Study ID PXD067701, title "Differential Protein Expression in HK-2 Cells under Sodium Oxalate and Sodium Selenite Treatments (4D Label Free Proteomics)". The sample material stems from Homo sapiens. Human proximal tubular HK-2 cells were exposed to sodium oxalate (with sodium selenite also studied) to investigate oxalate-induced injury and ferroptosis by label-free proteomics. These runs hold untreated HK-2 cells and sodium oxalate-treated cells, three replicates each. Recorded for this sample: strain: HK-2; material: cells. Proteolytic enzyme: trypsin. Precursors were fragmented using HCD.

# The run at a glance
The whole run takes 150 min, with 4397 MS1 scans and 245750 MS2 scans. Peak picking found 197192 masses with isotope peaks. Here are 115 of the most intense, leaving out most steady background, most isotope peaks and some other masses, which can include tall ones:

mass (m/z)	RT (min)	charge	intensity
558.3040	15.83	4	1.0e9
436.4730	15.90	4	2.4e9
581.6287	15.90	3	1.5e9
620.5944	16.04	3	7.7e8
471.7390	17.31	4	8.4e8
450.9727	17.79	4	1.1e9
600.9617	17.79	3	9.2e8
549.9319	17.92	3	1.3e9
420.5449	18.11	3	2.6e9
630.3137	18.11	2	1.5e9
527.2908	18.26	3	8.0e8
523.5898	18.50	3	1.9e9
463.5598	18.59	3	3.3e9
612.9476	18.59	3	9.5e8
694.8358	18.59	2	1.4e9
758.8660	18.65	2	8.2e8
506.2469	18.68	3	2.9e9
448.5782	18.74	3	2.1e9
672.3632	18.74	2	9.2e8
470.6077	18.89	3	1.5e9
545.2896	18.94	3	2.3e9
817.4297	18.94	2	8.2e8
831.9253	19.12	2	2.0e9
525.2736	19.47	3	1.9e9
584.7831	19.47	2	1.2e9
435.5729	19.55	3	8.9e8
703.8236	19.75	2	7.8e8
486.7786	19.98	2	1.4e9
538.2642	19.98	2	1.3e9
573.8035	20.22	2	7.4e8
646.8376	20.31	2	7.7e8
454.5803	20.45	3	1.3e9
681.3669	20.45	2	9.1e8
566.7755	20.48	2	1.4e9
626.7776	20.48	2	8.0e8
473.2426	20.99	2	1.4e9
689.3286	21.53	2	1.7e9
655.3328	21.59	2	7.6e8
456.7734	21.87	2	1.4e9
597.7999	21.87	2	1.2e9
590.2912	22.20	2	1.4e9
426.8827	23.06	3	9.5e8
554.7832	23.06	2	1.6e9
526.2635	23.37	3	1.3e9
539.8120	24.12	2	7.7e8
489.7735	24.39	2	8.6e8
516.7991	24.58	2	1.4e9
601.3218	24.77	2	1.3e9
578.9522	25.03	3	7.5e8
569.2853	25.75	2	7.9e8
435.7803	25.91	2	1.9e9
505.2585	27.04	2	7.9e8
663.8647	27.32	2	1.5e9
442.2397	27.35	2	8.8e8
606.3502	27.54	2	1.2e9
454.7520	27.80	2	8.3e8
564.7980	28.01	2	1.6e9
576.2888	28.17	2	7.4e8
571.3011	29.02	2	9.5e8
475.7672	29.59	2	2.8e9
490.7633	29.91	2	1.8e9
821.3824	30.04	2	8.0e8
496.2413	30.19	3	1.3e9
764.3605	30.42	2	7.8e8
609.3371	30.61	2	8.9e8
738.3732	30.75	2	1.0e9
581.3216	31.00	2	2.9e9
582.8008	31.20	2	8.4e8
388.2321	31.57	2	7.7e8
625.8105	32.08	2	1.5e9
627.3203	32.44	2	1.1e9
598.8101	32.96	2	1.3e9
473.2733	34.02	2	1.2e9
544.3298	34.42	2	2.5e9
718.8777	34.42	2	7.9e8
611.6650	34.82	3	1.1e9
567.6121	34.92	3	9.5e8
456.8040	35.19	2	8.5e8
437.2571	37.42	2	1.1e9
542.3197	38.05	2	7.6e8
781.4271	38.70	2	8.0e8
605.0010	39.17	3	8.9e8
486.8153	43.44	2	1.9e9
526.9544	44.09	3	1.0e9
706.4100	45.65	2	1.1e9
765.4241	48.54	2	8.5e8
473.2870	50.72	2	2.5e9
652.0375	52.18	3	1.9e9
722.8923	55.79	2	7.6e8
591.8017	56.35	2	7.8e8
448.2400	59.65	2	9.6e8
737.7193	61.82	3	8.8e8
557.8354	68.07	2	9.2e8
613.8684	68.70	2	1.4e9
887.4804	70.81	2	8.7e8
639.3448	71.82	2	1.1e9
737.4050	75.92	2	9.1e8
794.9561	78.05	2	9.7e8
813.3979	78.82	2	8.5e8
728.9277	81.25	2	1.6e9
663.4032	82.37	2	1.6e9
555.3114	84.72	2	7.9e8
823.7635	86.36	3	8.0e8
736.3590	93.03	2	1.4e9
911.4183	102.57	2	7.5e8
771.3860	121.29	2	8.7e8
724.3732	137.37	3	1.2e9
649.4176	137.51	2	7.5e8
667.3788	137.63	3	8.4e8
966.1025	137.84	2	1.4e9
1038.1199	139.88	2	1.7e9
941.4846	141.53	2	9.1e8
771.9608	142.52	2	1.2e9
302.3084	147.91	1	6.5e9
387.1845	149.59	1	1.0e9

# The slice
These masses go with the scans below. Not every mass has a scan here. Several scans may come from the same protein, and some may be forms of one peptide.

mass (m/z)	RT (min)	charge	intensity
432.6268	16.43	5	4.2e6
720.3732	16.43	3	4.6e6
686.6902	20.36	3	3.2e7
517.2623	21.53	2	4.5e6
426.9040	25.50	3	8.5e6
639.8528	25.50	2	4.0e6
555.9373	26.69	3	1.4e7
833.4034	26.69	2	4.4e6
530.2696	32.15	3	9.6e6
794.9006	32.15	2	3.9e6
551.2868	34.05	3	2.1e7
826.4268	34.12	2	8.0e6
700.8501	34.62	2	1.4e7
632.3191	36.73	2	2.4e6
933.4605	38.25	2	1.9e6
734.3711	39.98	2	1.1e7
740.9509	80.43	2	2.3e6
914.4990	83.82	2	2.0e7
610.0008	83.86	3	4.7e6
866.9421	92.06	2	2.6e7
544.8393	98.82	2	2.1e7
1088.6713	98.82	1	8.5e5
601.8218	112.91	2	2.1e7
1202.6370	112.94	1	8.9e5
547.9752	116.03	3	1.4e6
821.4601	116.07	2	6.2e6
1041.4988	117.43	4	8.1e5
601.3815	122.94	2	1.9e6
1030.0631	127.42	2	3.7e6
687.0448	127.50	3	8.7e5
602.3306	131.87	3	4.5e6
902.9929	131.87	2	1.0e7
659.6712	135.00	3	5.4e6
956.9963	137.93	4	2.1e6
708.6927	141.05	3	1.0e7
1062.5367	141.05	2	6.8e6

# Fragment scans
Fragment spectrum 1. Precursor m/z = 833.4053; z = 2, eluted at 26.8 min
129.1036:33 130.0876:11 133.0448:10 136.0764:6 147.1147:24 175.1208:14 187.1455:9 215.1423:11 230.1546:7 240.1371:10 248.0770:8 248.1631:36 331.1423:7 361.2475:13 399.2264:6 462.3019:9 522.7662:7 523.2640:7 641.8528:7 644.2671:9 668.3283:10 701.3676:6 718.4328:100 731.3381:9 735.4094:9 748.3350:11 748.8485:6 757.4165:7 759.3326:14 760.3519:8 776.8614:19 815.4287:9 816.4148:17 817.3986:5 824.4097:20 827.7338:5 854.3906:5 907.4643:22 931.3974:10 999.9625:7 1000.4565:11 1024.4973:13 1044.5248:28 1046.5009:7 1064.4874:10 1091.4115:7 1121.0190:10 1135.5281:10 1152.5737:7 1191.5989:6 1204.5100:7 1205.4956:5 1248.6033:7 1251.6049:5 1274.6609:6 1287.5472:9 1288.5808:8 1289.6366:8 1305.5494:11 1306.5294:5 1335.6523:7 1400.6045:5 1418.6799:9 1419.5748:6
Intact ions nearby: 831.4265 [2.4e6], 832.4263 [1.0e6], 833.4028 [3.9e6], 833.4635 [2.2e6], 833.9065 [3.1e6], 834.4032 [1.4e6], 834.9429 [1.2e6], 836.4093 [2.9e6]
Match: IGC(cam)SGFHGDC(cam)LTLTK, probability 99%
Protein: Proteasome subunit beta type-1 (PSMB1, P20618)
Peak labels:
y1-H2O: 129.1036
y1-NH3: 130.0876
imm(C(cam)): 133.0448
y1: 147.1147
y2-H2O: 230.1546
y2: 248.1631
b3: 331.1423
y3: 361.2475
y4: 462.3019
y9++: 522.7662
y9++ 13C: 523.2640
b12-H2O++: 644.2671
y12++: 668.3283
a7: 731.3381
y6: 735.4094
y13++: 748.3350
b7: 759.3326
b14++: 760.3519
y14++: 776.8614
y8: 907.4643
y9: 1044.5248
b10: 1091.4115
y10: 1191.5989
b11: 1204.5100
y11: 1248.6033
b12-H2O: 1287.5472
b12: 1305.5494
y12: 1335.6523
b13-H2O: 1400.6045

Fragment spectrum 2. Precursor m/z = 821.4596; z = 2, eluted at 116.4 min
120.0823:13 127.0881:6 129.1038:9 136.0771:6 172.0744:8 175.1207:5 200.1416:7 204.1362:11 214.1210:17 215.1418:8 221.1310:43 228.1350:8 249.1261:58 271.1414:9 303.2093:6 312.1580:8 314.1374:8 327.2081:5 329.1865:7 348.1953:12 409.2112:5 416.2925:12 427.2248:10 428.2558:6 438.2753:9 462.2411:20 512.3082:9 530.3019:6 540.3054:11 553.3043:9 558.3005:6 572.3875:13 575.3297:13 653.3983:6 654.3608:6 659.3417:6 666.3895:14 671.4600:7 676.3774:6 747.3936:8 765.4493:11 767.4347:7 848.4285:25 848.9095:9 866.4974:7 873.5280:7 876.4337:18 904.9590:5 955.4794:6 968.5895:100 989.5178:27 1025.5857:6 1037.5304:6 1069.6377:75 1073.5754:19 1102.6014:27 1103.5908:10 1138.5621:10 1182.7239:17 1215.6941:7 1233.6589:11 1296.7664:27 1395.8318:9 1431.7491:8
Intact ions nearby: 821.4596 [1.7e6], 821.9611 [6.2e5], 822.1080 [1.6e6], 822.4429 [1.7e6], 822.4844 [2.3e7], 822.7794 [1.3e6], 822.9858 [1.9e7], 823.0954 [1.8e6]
Match: LPDTLLLEEC(cam)GLLR, probability 90%
Protein: Catechol O-methyltransferase (COMT, P21964)
Peak labels:
y1: 175.1207
b4-H2O: 409.2112
b4: 427.2248
b5: 540.3054
b6: 653.3983
y6: 747.3936
y7: 876.4337
y8: 989.5178
y9: 1102.6014
y10: 1215.6941
y12: 1431.7491

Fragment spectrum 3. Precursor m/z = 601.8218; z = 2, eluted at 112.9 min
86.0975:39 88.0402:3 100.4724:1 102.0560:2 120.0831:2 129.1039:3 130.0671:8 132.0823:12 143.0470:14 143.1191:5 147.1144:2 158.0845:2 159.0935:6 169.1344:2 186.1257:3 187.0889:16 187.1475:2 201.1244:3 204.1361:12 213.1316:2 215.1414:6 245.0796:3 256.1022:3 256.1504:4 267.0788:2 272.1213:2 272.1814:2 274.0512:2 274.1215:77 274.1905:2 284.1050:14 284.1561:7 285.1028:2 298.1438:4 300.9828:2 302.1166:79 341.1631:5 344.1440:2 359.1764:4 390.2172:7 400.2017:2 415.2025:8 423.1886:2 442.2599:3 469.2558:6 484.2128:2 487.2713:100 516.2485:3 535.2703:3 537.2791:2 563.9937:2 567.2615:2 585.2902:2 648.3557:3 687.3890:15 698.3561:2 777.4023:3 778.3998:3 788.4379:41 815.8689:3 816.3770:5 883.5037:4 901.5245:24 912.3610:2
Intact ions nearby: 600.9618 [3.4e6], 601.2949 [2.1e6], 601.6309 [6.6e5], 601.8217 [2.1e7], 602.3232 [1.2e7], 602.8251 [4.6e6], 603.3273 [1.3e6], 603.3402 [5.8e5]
Match: DWLTSIPWGK, probability 99%
Protein: Lon protease homolog, mitochondrial (LONP1, P36776)
Peak labels:
imm(L/I): 86.0975
a1: 88.0402
y1-H2O: 129.1039
y1: 147.1144
imm(W): 159.0935
y2-H2O: 186.1257
int LT-CO: 187.1475
int SI: 201.1244
y2: 204.1361
int LT: 215.1414
a2: 274.1215
b2-H2O: 284.1050
b2: 302.1166
int PWG: 341.1631
y3: 390.2172
b3: 415.2025
y8-H2O++: 442.2599
y4: 487.2713
b4: 516.2485
y6: 687.3890
b6-H2O: 698.3561
y7: 788.4379
y8: 901.5245

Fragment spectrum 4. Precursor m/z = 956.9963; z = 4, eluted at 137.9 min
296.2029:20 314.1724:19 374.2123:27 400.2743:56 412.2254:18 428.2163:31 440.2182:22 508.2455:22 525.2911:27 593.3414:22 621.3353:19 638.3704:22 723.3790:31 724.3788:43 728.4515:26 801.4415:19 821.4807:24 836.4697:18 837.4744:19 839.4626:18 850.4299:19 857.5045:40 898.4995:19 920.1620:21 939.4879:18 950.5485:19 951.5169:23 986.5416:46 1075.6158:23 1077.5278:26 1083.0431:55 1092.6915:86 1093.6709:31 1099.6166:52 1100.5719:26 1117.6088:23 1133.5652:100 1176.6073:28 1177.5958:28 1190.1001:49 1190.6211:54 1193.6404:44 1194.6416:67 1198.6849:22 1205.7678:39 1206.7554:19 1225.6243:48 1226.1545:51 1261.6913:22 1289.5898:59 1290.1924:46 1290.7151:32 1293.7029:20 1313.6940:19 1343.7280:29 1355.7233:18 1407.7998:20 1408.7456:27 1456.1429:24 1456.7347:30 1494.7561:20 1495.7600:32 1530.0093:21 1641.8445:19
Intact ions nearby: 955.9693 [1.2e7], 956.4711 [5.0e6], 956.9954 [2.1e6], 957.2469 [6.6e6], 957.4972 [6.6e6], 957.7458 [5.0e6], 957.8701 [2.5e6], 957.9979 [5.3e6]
Match: VVDNPIYLSDMGAALTGAESHELQDVLEETNIPKR, probability 90%
Protein: Lon protease homolog, mitochondrial (LONP1, P36776)
Peak labels:
b3: 314.1724
int PIY: 374.2123
y3: 400.2743
b4: 428.2163
int DNPI: 440.2182
b5-NH3: 508.2455
b6-NH3: 621.3353
y6: 728.4515
y7-H2O: 839.4626
y8: 986.5416
y19++: 1083.0431
y9: 1099.6166
y20++: 1133.5652
y21++: 1190.1001
y10: 1198.6849
y22++: 1225.6243
y11: 1313.6940
y30-H2O++: 1641.8445

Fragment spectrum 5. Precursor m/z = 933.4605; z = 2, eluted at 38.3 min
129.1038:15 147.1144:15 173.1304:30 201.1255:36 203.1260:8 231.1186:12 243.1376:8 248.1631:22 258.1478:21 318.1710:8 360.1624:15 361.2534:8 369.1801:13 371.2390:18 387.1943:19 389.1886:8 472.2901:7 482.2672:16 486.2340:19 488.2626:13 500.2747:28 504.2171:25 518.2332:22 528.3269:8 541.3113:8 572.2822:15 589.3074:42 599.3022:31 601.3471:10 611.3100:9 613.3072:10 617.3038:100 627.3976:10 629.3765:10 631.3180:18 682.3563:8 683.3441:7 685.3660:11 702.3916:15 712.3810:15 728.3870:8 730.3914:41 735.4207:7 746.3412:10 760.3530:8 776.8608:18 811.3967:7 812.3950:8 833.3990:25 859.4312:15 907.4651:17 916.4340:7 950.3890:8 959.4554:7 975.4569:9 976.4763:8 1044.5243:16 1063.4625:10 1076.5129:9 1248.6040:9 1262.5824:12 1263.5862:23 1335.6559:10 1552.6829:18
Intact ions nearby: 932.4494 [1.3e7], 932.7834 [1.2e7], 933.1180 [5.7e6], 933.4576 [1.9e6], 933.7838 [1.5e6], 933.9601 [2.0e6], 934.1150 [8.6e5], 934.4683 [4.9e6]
Against scan 1, the neutral mass is about 200.11 Da heavier. The peaks in common include that scan's y2, y3, y6, y8, y9, y11, y12 and y14++. Shifted by that mass: scan 1's b7 to 959.4554 (b9 here).
Match: TVIGC(cam)SGFHGDC(cam)LTLTK, probability 99%
Protein: Proteasome subunit beta type-1 (PSMB1, P20618)
Peak labels:
y1-H2O: 129.1038
y1: 147.1144
a2: 173.1304
b2: 201.1255
y2: 248.1631
y3: 361.2534
b4: 371.2390
int C(cam)LTL: 488.2626
y6: 735.4207
y14++: 776.8608
y15++: 833.3990
y8: 907.4651
b9: 959.4554
y9: 1044.5243
y11: 1248.6040
y12: 1335.6559
y14: 1552.6829

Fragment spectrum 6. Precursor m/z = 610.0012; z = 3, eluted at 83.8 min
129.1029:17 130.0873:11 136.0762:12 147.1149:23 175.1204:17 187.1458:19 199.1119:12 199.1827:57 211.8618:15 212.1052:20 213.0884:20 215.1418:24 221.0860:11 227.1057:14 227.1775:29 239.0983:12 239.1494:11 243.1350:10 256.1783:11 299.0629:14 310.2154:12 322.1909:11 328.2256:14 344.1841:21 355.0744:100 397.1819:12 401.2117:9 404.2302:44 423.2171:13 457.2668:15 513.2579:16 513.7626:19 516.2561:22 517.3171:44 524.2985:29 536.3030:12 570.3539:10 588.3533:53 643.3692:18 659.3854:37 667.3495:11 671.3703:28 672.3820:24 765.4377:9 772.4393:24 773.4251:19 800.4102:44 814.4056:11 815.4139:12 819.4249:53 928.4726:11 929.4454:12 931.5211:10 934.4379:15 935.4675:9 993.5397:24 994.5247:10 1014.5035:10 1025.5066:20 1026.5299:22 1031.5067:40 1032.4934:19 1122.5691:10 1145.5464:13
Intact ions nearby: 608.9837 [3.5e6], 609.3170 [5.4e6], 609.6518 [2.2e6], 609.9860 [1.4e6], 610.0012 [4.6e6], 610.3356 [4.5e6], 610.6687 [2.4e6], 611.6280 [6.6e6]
Match: LITIEINPDC(cam)AAITQR, probability 99%
Protein: Catechol O-methyltransferase (COMT, P21964)
Peak labels:
y1: 175.1204
a2: 199.1827
b2: 227.1775
b3-H2O: 310.2154
b3: 328.2256
int TIE: 344.1841
y7-H2O++: 401.2117
y3: 404.2302
int ITIE: 457.2668
y9++: 516.2561
y4: 517.3171
b5: 570.3539
y5: 588.3533
y6: 659.3854
y7: 819.4249
y8: 934.4379
y9: 1031.5067
y10: 1145.5464

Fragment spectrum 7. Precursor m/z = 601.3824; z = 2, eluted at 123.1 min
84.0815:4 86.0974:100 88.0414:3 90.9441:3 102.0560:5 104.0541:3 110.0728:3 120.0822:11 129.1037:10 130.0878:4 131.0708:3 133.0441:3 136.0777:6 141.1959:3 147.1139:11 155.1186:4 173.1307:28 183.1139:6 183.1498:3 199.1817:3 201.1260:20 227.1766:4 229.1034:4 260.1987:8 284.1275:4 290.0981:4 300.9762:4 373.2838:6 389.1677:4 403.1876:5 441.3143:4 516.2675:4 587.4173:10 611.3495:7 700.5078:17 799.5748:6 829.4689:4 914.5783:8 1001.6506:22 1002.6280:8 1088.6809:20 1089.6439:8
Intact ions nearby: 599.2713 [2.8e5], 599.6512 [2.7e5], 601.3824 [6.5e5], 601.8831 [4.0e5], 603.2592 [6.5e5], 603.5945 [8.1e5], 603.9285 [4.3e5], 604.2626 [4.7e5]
Match: LSSDVLTLLIK, probability 99%
Protein: Lon protease homolog, mitochondrial (LONP1, P36776)
Peak labels:
imm(K-NH3): 84.0815
imm(L/I): 86.0974
imm(D): 88.0414
y1-H2O: 129.1037
y1-NH3: 130.0878
y1: 147.1139
a2: 173.1307
b2-H2O: 183.1139
int LL-CO: 199.1817
b2: 201.1260
int LL: 227.1766
y2: 260.1987
int SSD: 290.0981
y3: 373.2838
int SSDV: 389.1677
b4: 403.1876
y5: 587.4173
y6: 700.5078
y7: 799.5748
b8: 829.4689
y8: 914.5783
y9: 1001.6506
y10: 1088.6809

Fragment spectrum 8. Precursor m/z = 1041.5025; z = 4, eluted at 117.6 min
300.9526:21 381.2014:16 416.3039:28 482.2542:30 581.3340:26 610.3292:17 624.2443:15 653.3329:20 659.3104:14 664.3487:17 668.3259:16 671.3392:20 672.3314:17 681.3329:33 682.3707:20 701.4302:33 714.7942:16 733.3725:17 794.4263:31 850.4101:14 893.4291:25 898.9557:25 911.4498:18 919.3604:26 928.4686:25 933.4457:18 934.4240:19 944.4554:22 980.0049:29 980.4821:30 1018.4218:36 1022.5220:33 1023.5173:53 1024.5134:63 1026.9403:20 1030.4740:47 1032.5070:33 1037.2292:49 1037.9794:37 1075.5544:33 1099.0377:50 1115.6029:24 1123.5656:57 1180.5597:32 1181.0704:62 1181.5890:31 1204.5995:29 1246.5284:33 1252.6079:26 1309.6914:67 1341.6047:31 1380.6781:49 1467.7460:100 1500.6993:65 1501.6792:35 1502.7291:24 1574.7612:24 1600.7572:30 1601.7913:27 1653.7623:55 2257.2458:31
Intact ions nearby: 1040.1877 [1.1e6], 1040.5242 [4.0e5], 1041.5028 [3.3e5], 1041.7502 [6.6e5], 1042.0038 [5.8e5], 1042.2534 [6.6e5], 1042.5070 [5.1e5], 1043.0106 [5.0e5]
Match: RDDSNESDVVESLDEIYHTGTFAQIHEMQDLGDKLR, probability 90%
Protein: Lon protease homolog, mitochondrial (LONP1, P36776)
Peak labels:
y3: 416.3039
y11++: 671.3392
y6: 701.4302
y17++: 980.0049
b9: 1018.4218
parent-NH3++++: 1037.2292
y9: 1075.5544
y19++: 1099.0377
y20++: 1180.5597
y20++ 13C: 1181.0704
y10: 1204.5995
b11: 1246.5284

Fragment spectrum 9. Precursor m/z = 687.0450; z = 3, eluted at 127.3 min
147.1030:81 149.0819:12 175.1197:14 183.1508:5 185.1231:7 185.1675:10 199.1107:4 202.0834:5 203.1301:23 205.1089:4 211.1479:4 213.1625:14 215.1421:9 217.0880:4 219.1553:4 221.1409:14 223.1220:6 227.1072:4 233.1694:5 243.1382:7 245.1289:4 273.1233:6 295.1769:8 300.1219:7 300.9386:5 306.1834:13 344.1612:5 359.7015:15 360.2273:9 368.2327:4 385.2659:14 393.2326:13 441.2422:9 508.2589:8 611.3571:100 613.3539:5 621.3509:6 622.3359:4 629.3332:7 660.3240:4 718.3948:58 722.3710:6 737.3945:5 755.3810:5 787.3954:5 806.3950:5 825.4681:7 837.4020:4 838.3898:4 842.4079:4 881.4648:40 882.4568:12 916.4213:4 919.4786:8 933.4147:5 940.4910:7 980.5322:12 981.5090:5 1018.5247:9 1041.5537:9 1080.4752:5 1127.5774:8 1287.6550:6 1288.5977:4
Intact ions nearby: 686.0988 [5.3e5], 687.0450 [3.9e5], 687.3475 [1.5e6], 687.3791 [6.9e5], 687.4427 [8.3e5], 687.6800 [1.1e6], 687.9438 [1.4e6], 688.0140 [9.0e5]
Match: VLFIC(cam)TANVTDTIPEPLR, probability 90%
Protein: Lon protease homolog, mitochondrial (LONP1, P36776)
Peak labels:
y1: 175.1197
a2: 185.1675
b2: 213.1625
y5++: 306.1834
b3: 360.2273
y3-NH3: 368.2327
y3: 385.2659
y5: 611.3571
y7: 825.4681
b8: 919.4786
y17++: 980.5322
b9: 1018.5247
y9: 1041.5537

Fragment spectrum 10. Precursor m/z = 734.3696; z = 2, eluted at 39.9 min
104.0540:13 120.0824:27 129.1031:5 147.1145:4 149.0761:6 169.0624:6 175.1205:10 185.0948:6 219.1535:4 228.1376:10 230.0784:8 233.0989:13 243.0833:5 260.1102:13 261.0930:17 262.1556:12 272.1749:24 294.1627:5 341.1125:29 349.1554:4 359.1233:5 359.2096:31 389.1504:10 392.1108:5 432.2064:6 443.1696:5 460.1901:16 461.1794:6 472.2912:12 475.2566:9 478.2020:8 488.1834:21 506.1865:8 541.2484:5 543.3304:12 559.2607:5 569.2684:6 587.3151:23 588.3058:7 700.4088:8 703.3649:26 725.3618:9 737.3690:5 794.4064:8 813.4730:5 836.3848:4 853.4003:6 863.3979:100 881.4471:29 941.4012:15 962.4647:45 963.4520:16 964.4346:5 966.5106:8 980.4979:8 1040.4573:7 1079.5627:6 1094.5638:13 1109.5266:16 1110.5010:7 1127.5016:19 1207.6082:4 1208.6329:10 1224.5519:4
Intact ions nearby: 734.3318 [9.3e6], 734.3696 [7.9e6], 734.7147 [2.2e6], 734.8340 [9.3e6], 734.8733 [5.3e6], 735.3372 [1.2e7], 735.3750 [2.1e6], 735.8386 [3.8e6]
Match: EMINVSGYVAQEK, probability 98%
Protein: Lon protease homolog, mitochondrial (LONP1, P36776)
Peak labels:
imm(M): 104.0540
y1-H2O: 129.1031
y1: 147.1145
a2: 233.0989
b2-H2O: 243.0833
b2: 261.0930
y4: 475.2566
b5-H2O: 569.2684
parent-H2O++: 725.3618
y7: 794.4064
y8: 881.4471
y9: 980.4979
y10: 1094.5638

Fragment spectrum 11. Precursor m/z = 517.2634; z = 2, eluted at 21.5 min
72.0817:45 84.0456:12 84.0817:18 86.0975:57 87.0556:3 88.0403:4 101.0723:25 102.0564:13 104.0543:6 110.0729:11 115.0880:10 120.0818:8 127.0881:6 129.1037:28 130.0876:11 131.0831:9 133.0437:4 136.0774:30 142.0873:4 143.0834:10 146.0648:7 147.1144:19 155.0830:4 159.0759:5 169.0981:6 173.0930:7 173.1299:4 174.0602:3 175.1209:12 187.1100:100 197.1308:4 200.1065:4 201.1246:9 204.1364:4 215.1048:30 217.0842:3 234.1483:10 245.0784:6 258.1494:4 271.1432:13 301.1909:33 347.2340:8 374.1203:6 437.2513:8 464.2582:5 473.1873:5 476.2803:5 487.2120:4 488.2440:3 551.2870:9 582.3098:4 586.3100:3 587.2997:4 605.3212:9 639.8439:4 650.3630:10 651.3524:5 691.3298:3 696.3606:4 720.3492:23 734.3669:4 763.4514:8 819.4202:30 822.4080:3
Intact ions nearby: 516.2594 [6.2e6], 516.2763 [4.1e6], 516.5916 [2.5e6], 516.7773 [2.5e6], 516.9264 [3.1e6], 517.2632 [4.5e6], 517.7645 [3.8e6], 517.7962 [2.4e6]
Match: DVVDEELSK, probability 99%
Protein: Lon protease homolog, mitochondrial (LONP1, P36776)
Peak labels:
imm(V): 72.0817
imm(E-H2O): 84.0456
imm(K-NH3): 84.0817
imm(L/I): 86.0975
a1: 88.0403
imm(E): 102.0564
y1-H2O: 129.1037
y1-NH3: 130.0876
y1: 147.1144
int LS-CO: 173.1299
a2: 187.1100
int LS: 201.1246
b2: 215.1048
int DE-CO: 217.0842
y2: 234.1483
int DE: 245.0784
y3: 347.2340
y4: 476.2803
int DEEL: 487.2120
y5: 605.3212
y6: 720.3492
y7: 819.4202

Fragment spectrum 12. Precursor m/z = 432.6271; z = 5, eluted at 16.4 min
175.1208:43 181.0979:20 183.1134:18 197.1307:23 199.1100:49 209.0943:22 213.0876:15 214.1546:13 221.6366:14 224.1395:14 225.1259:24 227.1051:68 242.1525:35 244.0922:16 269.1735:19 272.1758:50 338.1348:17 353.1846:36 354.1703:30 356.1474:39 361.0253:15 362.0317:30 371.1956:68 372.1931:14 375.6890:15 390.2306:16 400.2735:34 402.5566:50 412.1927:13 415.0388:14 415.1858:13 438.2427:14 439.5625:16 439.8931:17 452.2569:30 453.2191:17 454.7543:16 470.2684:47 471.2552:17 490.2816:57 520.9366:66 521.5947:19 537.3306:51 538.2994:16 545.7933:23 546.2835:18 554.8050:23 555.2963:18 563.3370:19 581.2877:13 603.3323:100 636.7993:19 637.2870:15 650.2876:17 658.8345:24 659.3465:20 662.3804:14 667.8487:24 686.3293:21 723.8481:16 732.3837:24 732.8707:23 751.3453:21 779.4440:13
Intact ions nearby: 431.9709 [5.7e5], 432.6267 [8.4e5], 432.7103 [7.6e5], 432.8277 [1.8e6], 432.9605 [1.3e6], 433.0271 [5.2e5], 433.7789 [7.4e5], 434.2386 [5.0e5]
Match: QLEVEPEEPEAENKHKPR, probability 99%
Protein: Lon protease homolog, mitochondrial (LONP1, P36776)
Peak labels:
y1: 175.1208
int EP-CO: 199.1100
int EP-H2O: 209.0943
a2: 214.1546
b2-H2O: 224.1395
b2-NH3: 225.1259
int EP: 227.1051
b2: 242.1525
y4++: 269.1735
y2: 272.1758
b3-H2O: 353.1846
b3-NH3: 354.1703
int EPE: 356.1474
b3: 371.1956
int ENK: 372.1931
y3: 400.2735
y10+++: 402.5566
b4-H2O: 452.2569
y7++: 454.7543
b4: 470.2684
y8++: 490.2816
y13+++: 520.9366
y4: 537.3306
y9-H2O++: 545.7933
y9-NH3++: 546.2835
y9++: 554.8050
b5-H2O: 581.2877
y10++: 603.3323
y11-H2O++: 658.8345
y11-NH3++: 659.3465
y11++: 667.8487
y12-NH3++: 723.8481
y12++: 732.3837

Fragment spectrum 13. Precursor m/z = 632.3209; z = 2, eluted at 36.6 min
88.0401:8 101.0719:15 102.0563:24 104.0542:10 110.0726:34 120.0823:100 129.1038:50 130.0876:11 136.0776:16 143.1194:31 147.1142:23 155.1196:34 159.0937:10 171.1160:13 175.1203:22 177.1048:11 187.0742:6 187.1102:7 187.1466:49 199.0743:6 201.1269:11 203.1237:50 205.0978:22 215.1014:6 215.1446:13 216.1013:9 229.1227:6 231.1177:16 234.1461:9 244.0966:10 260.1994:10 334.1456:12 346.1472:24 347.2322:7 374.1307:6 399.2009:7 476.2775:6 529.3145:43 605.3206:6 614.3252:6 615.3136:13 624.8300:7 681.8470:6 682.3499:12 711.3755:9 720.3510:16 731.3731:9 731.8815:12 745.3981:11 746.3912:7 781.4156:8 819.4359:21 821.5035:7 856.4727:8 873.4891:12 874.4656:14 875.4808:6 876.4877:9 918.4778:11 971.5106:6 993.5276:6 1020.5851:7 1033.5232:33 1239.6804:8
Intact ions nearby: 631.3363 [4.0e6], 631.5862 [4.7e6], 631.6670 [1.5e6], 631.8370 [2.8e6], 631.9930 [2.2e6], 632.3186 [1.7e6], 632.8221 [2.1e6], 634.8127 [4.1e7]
Compared with scan 11, this peptide measures about 230.12 Da heavier. The peaks in common include that scan's y1, y2, y3, y4, y5 and y6.
Match: VMDVVDEELSK, probability 99%
Protein: Lon protease homolog, mitochondrial (LONP1, P36776)
Peak labels:
imm(D): 88.0401
imm(E): 102.0563
imm(M): 104.0542
y1-H2O: 129.1038
y1-NH3: 130.0876
y1: 147.1142
a2: 203.1237
b2: 231.1177
y2: 234.1461
b3: 346.1472
y3: 347.2322
y4: 476.2775
y5: 605.3206
y6: 720.3510
y8: 918.4778
y9: 1033.5232

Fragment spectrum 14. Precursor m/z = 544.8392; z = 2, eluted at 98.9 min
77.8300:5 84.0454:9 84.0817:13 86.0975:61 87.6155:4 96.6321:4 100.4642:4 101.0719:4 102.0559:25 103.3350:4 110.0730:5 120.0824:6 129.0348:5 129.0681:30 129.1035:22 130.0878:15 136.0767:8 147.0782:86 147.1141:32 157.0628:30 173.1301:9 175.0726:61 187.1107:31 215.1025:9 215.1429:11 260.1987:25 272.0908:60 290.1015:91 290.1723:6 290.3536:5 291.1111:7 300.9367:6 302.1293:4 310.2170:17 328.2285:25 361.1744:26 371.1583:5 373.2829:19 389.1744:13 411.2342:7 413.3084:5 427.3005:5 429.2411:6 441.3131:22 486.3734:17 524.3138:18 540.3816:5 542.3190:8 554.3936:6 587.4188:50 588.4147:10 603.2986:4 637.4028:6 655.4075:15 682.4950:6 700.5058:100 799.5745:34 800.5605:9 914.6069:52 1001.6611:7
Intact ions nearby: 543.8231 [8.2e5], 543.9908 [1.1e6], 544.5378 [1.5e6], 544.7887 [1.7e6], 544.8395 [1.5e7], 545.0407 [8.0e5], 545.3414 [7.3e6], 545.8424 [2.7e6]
Against scan 7, this peptide measures about 113.09 Da lighter. Shared peaks include scan 7's y1, y2, y3, y5, y6 and y7. Shifted by that mass: that scan's b4 to 290.1015 (b3 here).
Match: SSDVLTLLIK, probability 99%
Protein: Lon protease homolog, mitochondrial (LONP1, P36776)
Peak labels:
imm(K-NH3): 84.0817
imm(L/I): 86.0975
y1-H2O: 129.1035
y1-NH3: 130.0878
a2: 147.0782
y1: 147.1141
b2-H2O: 157.0628
b2: 175.0726
int LT: 215.1429
y2: 260.1987
b3-H2O: 272.0908
b3: 290.1015
int LTL-H2O: 310.2170
int LTL: 328.2285
a4: 361.1744
b4-H2O: 371.1583
y3: 373.2829
b4: 389.1744
int DVLT: 429.2411
int LTLL: 441.3131
y4: 486.3734
y5: 587.4188
b6: 603.2986
y6-H2O: 682.4950
y6: 700.5058
y7: 799.5745
y8: 914.6069

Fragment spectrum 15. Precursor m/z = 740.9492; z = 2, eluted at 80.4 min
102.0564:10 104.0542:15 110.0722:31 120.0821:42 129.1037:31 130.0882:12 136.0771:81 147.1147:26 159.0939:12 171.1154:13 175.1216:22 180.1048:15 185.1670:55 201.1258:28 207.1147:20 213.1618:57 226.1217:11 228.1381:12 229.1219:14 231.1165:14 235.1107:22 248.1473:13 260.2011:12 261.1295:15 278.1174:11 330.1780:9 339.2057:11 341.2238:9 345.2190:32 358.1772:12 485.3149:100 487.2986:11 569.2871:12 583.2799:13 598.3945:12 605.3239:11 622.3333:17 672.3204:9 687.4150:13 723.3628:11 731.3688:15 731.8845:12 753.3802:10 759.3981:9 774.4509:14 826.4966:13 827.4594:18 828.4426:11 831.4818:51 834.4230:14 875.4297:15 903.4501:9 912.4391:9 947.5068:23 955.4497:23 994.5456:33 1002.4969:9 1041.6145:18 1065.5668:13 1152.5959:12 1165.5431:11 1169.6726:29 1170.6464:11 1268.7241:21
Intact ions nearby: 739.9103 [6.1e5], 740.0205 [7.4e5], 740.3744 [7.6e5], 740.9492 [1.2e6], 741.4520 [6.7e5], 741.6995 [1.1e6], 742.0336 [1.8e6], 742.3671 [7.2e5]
Match: LVVGASQDIIPQLK, probability 99%
Protein: Catechol O-methyltransferase (COMT, P21964)
Peak labels:
y1-H2O: 129.1037
y1-NH3: 130.0882
y1: 147.1147
a2: 185.1670
b2: 213.1618
int VGA: 228.1381
y2: 260.2011
int IPQ: 339.2057
y4: 485.3149
y5: 598.3945
b8-NH3: 753.3802
y7: 826.4966
y9: 1041.6145
y11: 1169.6726
y12: 1268.7241

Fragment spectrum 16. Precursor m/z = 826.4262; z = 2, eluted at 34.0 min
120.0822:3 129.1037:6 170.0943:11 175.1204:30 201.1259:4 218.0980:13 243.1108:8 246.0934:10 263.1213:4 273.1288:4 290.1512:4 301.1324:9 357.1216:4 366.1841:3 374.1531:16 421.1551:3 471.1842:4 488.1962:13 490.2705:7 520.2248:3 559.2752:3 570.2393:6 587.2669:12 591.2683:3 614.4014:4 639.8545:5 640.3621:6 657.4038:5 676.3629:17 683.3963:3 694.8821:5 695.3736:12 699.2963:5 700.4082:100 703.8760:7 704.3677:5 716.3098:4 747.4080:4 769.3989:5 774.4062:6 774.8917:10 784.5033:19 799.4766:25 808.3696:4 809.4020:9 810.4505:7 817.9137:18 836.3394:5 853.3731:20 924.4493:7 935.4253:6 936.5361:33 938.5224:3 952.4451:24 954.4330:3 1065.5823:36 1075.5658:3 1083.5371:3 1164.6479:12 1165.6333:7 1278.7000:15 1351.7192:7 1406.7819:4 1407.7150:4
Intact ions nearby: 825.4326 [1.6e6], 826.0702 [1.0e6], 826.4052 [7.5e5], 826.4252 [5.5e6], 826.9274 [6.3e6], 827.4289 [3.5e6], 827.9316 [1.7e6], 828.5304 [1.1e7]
Match: NMQNVEHVPLSLDR, probability 99%
Protein: Proteasome subunit beta type-1 (PSMB1, P20618)
Peak labels:
y1: 175.1204
int LS: 201.1259
a2: 218.0980
int QN: 243.1108
b2: 246.0934
y2: 290.1512
b3-NH3: 357.1216
int VEH: 366.1841
b3: 374.1531
b4: 488.1962
y4: 490.2705
a5: 559.2752
b5-NH3: 570.2393
b5: 587.2669
y11++: 639.8545
y11++ 13C: 640.3621
y12-H2O++: 694.8821
y12-NH3++: 695.3736
b6-NH3: 699.2963
y6: 700.4082
y12++: 703.8760
b6: 716.3098
y13++: 769.3989
y7: 799.4766
parent-NH3++: 817.9137
b7-NH3: 836.3394
b7: 853.3731
a8: 924.4493
b8-NH3: 935.4253
y8: 936.5361
b8: 952.4451
y9: 1065.5823
y10: 1164.6479
y11: 1278.7000

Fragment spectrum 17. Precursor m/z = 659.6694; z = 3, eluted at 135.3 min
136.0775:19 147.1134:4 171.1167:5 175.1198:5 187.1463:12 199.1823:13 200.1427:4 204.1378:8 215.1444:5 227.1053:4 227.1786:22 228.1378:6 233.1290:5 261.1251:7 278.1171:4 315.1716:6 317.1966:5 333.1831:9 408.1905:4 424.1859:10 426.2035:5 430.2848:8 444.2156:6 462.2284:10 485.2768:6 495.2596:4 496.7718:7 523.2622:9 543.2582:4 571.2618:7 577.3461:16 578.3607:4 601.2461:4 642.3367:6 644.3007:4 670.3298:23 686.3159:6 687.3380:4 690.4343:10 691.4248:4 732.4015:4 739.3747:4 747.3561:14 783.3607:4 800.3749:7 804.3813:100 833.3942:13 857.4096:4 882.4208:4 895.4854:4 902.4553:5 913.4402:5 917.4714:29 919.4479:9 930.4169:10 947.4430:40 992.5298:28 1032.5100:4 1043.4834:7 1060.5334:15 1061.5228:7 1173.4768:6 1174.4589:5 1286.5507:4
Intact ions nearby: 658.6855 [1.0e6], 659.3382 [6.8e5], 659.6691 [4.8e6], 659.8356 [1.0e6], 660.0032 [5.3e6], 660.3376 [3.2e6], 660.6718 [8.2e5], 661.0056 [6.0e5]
Match: FPYYVYNIIGGLDEEGK, probability 99%
Protein: Proteasome subunit beta type-1 (PSMB1, P20618)
Peak labels:
imm(Y): 136.0775
y1: 147.1134
int IG: 171.1167
int II-CO: 199.1823
int NI-CO: 200.1427
y2: 204.1378
int II: 227.1786
int NI: 228.1378
int PY-CO: 233.1290
int PY: 261.1251
int YN: 278.1171
y3-H2O: 315.1716
y3: 333.1831
b3: 408.1905
y4-H2O: 444.2156
y4: 462.2284
int PYYV: 523.2622
b4: 571.2618
a5: 642.3367
b5: 670.3298
y7: 747.3561
int PYYVYN: 800.3749
y8: 804.3813
b6: 833.3942
y9: 917.4714
a7: 919.4479
b7-NH3: 930.4169
b7: 947.4430
b8-NH3: 1043.4834
b8: 1060.5334

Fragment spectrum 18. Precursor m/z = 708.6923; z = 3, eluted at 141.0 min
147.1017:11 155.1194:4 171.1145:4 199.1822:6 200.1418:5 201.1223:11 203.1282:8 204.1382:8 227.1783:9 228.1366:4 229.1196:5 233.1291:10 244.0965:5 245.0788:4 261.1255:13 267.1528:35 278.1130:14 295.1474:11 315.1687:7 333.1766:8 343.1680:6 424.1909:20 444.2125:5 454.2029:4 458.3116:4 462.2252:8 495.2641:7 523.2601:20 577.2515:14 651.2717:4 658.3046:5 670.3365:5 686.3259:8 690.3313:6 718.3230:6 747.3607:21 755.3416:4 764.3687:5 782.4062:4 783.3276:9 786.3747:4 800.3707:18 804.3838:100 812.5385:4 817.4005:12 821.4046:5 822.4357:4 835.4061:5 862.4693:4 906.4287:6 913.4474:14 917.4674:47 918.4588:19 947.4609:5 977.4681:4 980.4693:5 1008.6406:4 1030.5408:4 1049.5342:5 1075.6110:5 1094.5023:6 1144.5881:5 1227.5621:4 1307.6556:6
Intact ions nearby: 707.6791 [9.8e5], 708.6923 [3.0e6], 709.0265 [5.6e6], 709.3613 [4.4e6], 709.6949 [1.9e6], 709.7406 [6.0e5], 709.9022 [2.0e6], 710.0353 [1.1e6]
Against scan 17, this peptide measures about 147.07 Da heavier. Shared peaks include scan 17's y2, y3, y4, y7, y8 and y9. Shifted by that mass: that scan's b4 to 718.3230 (b5 here), b5 to 817.4005 (b6 here), b6 to 980.4693 (b7 here), b7 to 1094.5023 (b8 here).
Match: FFPYYVYNIIGGLDEEGK, probability 99%
Protein: Proteasome subunit beta type-1 (PSMB1, P20618)
Peak labels:
int IG: 171.1145
int II-CO: 199.1822
int NI-CO: 200.1418
y2: 204.1382
int II: 227.1783
int NI: 228.1366
int LD: 229.1196
int PY-CO: 233.1291
int DE: 245.0788
int PY: 261.1255
a2: 267.1528
b2: 295.1474
y3-H2O: 315.1687
y3: 333.1766
int PYY: 424.1909
y4-H2O: 444.2125
y4: 462.2252
int PYYV: 523.2601
y5: 577.2515
int PYYVY: 686.3259
y6: 690.3313
b5: 718.3230
y7: 747.3607
y8-H2O: 786.3747
int PYYVYN: 800.3707
y8: 804.3838
b6: 817.4005
y9: 917.4674
b7: 980.4693
y10: 1030.5408
b8: 1094.5023
y11: 1144.5881
y12: 1307.6556

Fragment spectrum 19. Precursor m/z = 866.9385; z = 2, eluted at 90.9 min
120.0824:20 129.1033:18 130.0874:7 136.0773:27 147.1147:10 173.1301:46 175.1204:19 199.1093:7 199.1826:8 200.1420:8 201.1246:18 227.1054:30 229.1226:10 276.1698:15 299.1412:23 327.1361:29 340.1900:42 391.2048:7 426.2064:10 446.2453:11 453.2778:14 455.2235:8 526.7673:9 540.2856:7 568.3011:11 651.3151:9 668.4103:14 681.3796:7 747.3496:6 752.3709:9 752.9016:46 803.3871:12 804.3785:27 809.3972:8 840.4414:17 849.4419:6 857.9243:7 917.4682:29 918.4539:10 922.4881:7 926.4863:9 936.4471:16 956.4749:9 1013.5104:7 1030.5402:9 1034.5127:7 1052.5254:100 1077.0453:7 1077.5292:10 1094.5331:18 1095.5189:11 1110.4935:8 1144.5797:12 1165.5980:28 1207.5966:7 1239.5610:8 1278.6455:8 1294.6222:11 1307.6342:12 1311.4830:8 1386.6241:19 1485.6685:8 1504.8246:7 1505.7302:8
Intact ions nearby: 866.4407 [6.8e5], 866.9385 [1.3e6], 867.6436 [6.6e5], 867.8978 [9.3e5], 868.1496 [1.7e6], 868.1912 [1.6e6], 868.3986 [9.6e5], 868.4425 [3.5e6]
Relative to scan 17, the neutral mass is about 244.12 Da lighter. The peaks in common include that scan's y1, y7, y8 and y9. Moved by the same mass: scan 17's b4 to 327.1361 (b2 here), b5 to 426.2064 (b3 here).
Match: YYVYNIIGGLDEEGK, probability 99%
Protein: Proteasome subunit beta type-1 (PSMB1, P20618)
Peak labels:
y1-H2O: 129.1033
y1-NH3: 130.0874
imm(Y): 136.0773
y1: 147.1147
a2: 299.1412
b2: 327.1361
b3: 426.2064
y7: 747.3496
y8: 804.3785
parent-H2O++: 857.9243
y9: 917.4682
y10-NH3: 1013.5104
y10: 1030.5402
y11: 1144.5797
y12: 1307.6342

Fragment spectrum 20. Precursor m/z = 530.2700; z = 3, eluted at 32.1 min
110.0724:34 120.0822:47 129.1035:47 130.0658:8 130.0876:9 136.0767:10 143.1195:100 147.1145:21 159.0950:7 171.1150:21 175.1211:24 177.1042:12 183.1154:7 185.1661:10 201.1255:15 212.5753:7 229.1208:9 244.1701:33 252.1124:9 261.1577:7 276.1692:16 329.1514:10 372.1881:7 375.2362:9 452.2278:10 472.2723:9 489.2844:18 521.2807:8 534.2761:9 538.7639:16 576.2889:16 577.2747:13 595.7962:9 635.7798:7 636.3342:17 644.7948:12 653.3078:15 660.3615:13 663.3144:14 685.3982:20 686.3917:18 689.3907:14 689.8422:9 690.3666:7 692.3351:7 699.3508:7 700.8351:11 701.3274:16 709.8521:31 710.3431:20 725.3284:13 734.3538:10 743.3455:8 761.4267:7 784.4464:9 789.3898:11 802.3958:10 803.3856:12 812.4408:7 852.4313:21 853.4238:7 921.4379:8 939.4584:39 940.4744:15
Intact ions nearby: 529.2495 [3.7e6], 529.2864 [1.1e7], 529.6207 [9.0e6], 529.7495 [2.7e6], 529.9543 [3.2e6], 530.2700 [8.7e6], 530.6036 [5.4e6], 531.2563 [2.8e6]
Match: GLLDNHSSEFNVTR, probability 99%
Protein: Lon protease homolog, mitochondrial (LONP1, P36776)
Peak labels:
imm(H): 110.0724
imm(F): 120.0822
a2: 143.1195
b2: 171.1150
y1: 175.1211
y2: 276.1692
y3: 375.2362
y4: 489.2844
y9++: 538.7639
y10++: 595.7962
y11-NH3++: 644.7948
y11++: 653.3078
y12-H2O++: 700.8351
y12-NH3++: 701.3274
y12++: 709.8521
y7: 852.4313
y8-H2O: 921.4379
y8: 939.4584

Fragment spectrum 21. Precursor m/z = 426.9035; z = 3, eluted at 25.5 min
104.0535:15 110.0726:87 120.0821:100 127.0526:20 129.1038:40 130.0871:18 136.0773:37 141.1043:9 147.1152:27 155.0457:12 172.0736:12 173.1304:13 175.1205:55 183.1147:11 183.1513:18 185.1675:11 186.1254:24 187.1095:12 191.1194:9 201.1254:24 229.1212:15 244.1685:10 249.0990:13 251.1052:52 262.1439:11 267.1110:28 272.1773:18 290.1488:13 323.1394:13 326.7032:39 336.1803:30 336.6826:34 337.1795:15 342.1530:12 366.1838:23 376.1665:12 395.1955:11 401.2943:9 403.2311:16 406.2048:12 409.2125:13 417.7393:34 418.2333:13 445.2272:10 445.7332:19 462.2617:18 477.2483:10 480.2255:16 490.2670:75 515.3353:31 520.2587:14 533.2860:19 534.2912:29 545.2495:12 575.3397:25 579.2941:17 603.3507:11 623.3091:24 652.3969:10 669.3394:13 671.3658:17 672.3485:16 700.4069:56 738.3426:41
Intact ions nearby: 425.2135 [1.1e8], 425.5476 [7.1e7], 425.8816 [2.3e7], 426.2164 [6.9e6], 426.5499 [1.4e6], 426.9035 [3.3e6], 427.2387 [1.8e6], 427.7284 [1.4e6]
Against scan 16, this peptide measures about 373.15 Da lighter. Shared peaks include that scan's y1, y2, y4 and y6. Moved by the same mass: scan 16's b7 to 480.2255 (b4 here), b8 to 579.2941 (b5 here).
Match: NVEHVPLSLDR, probability 99%
Protein: Proteasome subunit beta type-1 (PSMB1, P20618)
Peak labels:
imm(H): 110.0726
y1: 175.1205
a2: 186.1254
y2: 290.1488
int VEH: 366.1838
y3: 403.2311
b4: 480.2255
y4: 490.2670
b5: 579.2941
y5: 603.3507
y6: 700.4069

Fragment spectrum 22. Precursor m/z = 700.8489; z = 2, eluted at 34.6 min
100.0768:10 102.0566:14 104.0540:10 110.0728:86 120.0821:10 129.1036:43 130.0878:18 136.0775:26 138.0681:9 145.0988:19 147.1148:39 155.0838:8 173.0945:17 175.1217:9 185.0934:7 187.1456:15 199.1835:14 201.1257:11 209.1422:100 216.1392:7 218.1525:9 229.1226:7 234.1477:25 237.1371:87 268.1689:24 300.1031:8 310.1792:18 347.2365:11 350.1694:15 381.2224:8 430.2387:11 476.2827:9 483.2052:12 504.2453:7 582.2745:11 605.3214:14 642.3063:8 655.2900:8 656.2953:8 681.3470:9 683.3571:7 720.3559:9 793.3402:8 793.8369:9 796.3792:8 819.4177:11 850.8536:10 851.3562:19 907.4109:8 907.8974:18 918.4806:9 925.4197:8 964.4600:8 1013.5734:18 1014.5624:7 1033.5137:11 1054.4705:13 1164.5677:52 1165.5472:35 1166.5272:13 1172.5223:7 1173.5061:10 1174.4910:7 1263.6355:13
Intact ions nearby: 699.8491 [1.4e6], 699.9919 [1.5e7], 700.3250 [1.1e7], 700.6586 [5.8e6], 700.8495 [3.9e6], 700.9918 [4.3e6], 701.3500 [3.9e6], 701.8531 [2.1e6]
Against scan 13, the neutral mass is about 137.06 Da heavier. The peaks in common include that scan's y1, y2, y3, y4, y5, y6, y8 and y9. Shifted by that mass: scan 13's b3 to 483.2052 (b4 here).
Match: HVMDVVDEELSK, probability 99%
Protein: Lon protease homolog, mitochondrial (LONP1, P36776)
Peak labels:
imm(E): 102.0566
imm(M): 104.0540
imm(H): 110.0728
y1-H2O: 129.1036
y1-NH3: 130.0878
y1: 147.1148
int LS: 201.1257
a2: 209.1422
y2-H2O: 216.1392
y2: 234.1477
b2: 237.1371
y3: 347.2365
b3-H2O: 350.1694
y4: 476.2827
b4: 483.2052
b5: 582.2745
y5: 605.3214
b6: 681.3470
y6: 720.3559
b7: 796.3792
y7: 819.4177
b8-H2O: 907.4109
y8: 918.4806
b8: 925.4197
y9: 1033.5137
b9: 1054.4705
y10: 1164.5677
y11: 1263.6355

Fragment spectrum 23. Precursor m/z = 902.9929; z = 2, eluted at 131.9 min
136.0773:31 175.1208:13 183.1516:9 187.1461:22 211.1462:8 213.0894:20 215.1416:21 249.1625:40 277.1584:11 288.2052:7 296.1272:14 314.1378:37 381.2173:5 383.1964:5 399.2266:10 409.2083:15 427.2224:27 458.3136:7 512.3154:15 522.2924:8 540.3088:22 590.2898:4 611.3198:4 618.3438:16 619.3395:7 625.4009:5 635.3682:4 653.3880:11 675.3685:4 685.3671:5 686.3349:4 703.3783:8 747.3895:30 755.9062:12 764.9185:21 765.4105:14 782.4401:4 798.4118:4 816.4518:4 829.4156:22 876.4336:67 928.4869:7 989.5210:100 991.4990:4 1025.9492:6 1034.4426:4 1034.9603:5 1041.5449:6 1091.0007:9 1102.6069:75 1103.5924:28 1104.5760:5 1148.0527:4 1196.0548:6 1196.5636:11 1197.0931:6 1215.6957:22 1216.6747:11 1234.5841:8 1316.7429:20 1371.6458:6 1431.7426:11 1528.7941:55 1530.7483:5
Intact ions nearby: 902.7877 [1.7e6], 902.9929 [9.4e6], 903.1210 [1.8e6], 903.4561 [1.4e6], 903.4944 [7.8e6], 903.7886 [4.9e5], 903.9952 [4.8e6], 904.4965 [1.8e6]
Relative to scan 2, this peptide measures about 163.07 Da heavier. Recurring here: scan 2's y1, y6, y7, y8, y9, y10 and y12. Shifted by that mass: that scan's b4 to 590.2898 (b5 here), b5 to 703.3783 (b6 here), b6 to 816.4518 (b7 here).
Match: YLPDTLLLEEC(cam)GLLR, probability 99%
Protein: Catechol O-methyltransferase (COMT, P21964)
Peak labels:
imm(Y): 136.0773
y1: 175.1208
int LP-CO: 183.1516
int TL-CO: 187.1461
int LP: 211.1462
int PD: 213.0894
int TL: 215.1416
a2: 249.1625
b2: 277.1584
y2: 288.2052
int PDT-H2O: 296.1272
int PDT: 314.1378
int LPDT: 427.2224
y4: 458.3136
int PDTLL: 540.3088
b5: 590.2898
y5: 618.3438
b6-H2O: 685.3671
b6: 703.3783
y6: 747.3895
y13-H2O++: 755.9062
y13++: 764.9185
b7: 816.4518
y7: 876.4336
y8: 989.5210
y9: 1102.6069
y10: 1215.6957
y11: 1316.7429
y12: 1431.7426
y13: 1528.7941

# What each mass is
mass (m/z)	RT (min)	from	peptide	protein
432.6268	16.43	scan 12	QLEVEPEEPEAENKHKPR	LONP1
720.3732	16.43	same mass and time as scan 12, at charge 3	QLEVEPEEPEAENKHKPR	LONP1
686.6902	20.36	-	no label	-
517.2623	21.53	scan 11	DVVDEELSK	LONP1
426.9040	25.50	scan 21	NVEHVPLSLDR	PSMB1
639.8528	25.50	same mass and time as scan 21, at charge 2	NVEHVPLSLDR	PSMB1
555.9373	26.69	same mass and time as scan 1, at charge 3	IGC(cam)SGFHGDC(cam)LTLTK	PSMB1
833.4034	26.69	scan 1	IGC(cam)SGFHGDC(cam)LTLTK	PSMB1
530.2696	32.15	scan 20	GLLDNHSSEFNVTR	LONP1
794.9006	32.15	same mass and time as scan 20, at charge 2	GLLDNHSSEFNVTR	LONP1
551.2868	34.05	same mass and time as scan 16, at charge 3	NMQNVEHVPLSLDR	PSMB1
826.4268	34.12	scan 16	NMQNVEHVPLSLDR	PSMB1
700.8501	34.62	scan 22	HVMDVVDEELSK	LONP1
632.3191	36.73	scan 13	VMDVVDEELSK	LONP1
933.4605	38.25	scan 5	TVIGC(cam)SGFHGDC(cam)LTLTK	PSMB1
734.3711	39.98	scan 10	EMINVSGYVAQEK	LONP1
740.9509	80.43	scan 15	LVVGASQDIIPQLK	COMT
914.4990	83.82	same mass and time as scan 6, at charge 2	LITIEINPDC(cam)AAITQR	COMT
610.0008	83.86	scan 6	LITIEINPDC(cam)AAITQR	COMT
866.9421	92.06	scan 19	YYVYNIIGGLDEEGK	PSMB1
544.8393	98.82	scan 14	SSDVLTLLIK	LONP1
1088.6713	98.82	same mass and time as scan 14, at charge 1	SSDVLTLLIK	LONP1
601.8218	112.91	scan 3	DWLTSIPWGK	LONP1
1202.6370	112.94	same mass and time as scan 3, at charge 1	DWLTSIPWGK	LONP1
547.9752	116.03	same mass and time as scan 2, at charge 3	LPDTLLLEEC(cam)GLLR	COMT
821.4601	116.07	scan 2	LPDTLLLEEC(cam)GLLR	COMT
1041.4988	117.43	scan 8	RDDSNESDVVESLDEIYHTGTFAQIHEMQDLGDKLR	LONP1
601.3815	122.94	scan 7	LSSDVLTLLIK	LONP1
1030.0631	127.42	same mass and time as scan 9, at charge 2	VLFIC(cam)TANVTDTIPEPLR	LONP1
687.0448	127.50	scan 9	VLFIC(cam)TANVTDTIPEPLR	LONP1
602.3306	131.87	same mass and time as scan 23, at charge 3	YLPDTLLLEEC(cam)GLLR	COMT
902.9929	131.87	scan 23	YLPDTLLLEEC(cam)GLLR	COMT
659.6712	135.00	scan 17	FPYYVYNIIGGLDEEGK	PSMB1
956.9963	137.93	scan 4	VVDNPIYLSDMGAALTGAESHELQDVLEETNIPKR	LONP1
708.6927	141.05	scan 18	FFPYYVYNIIGGLDEEGK	PSMB1
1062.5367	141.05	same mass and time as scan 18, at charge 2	FFPYYVYNIIGGLDEEGK	PSMB1

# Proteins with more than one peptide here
- Scans 1, 5, 16, 17, 18, 19 and 21: 7 peptides of Proteasome subunit beta type-1 (PSMB1, P20618). These scans cover residues 78-94, 129-146 and 185-198 of its 241 residues.
- Scans 2, 6, 15 and 23: 4 peptides of Catechol O-methyltransferase (COMT, P21964). These scans cover residues 136-151, 164-177 and 197-211 of its 271 residues.
- Scans 3, 4, 7, 8, 9, 10, 11, 12, 13, 14, 20 and 22: 12 peptides of Lon protease homolog, mitochondrial (LONP1, P36776). These scans cover residues 170-205, 219-236, 324-358, 433-444, 446-459, 463-472, 633-650, 654-666 and 691-701 of its 959 residues.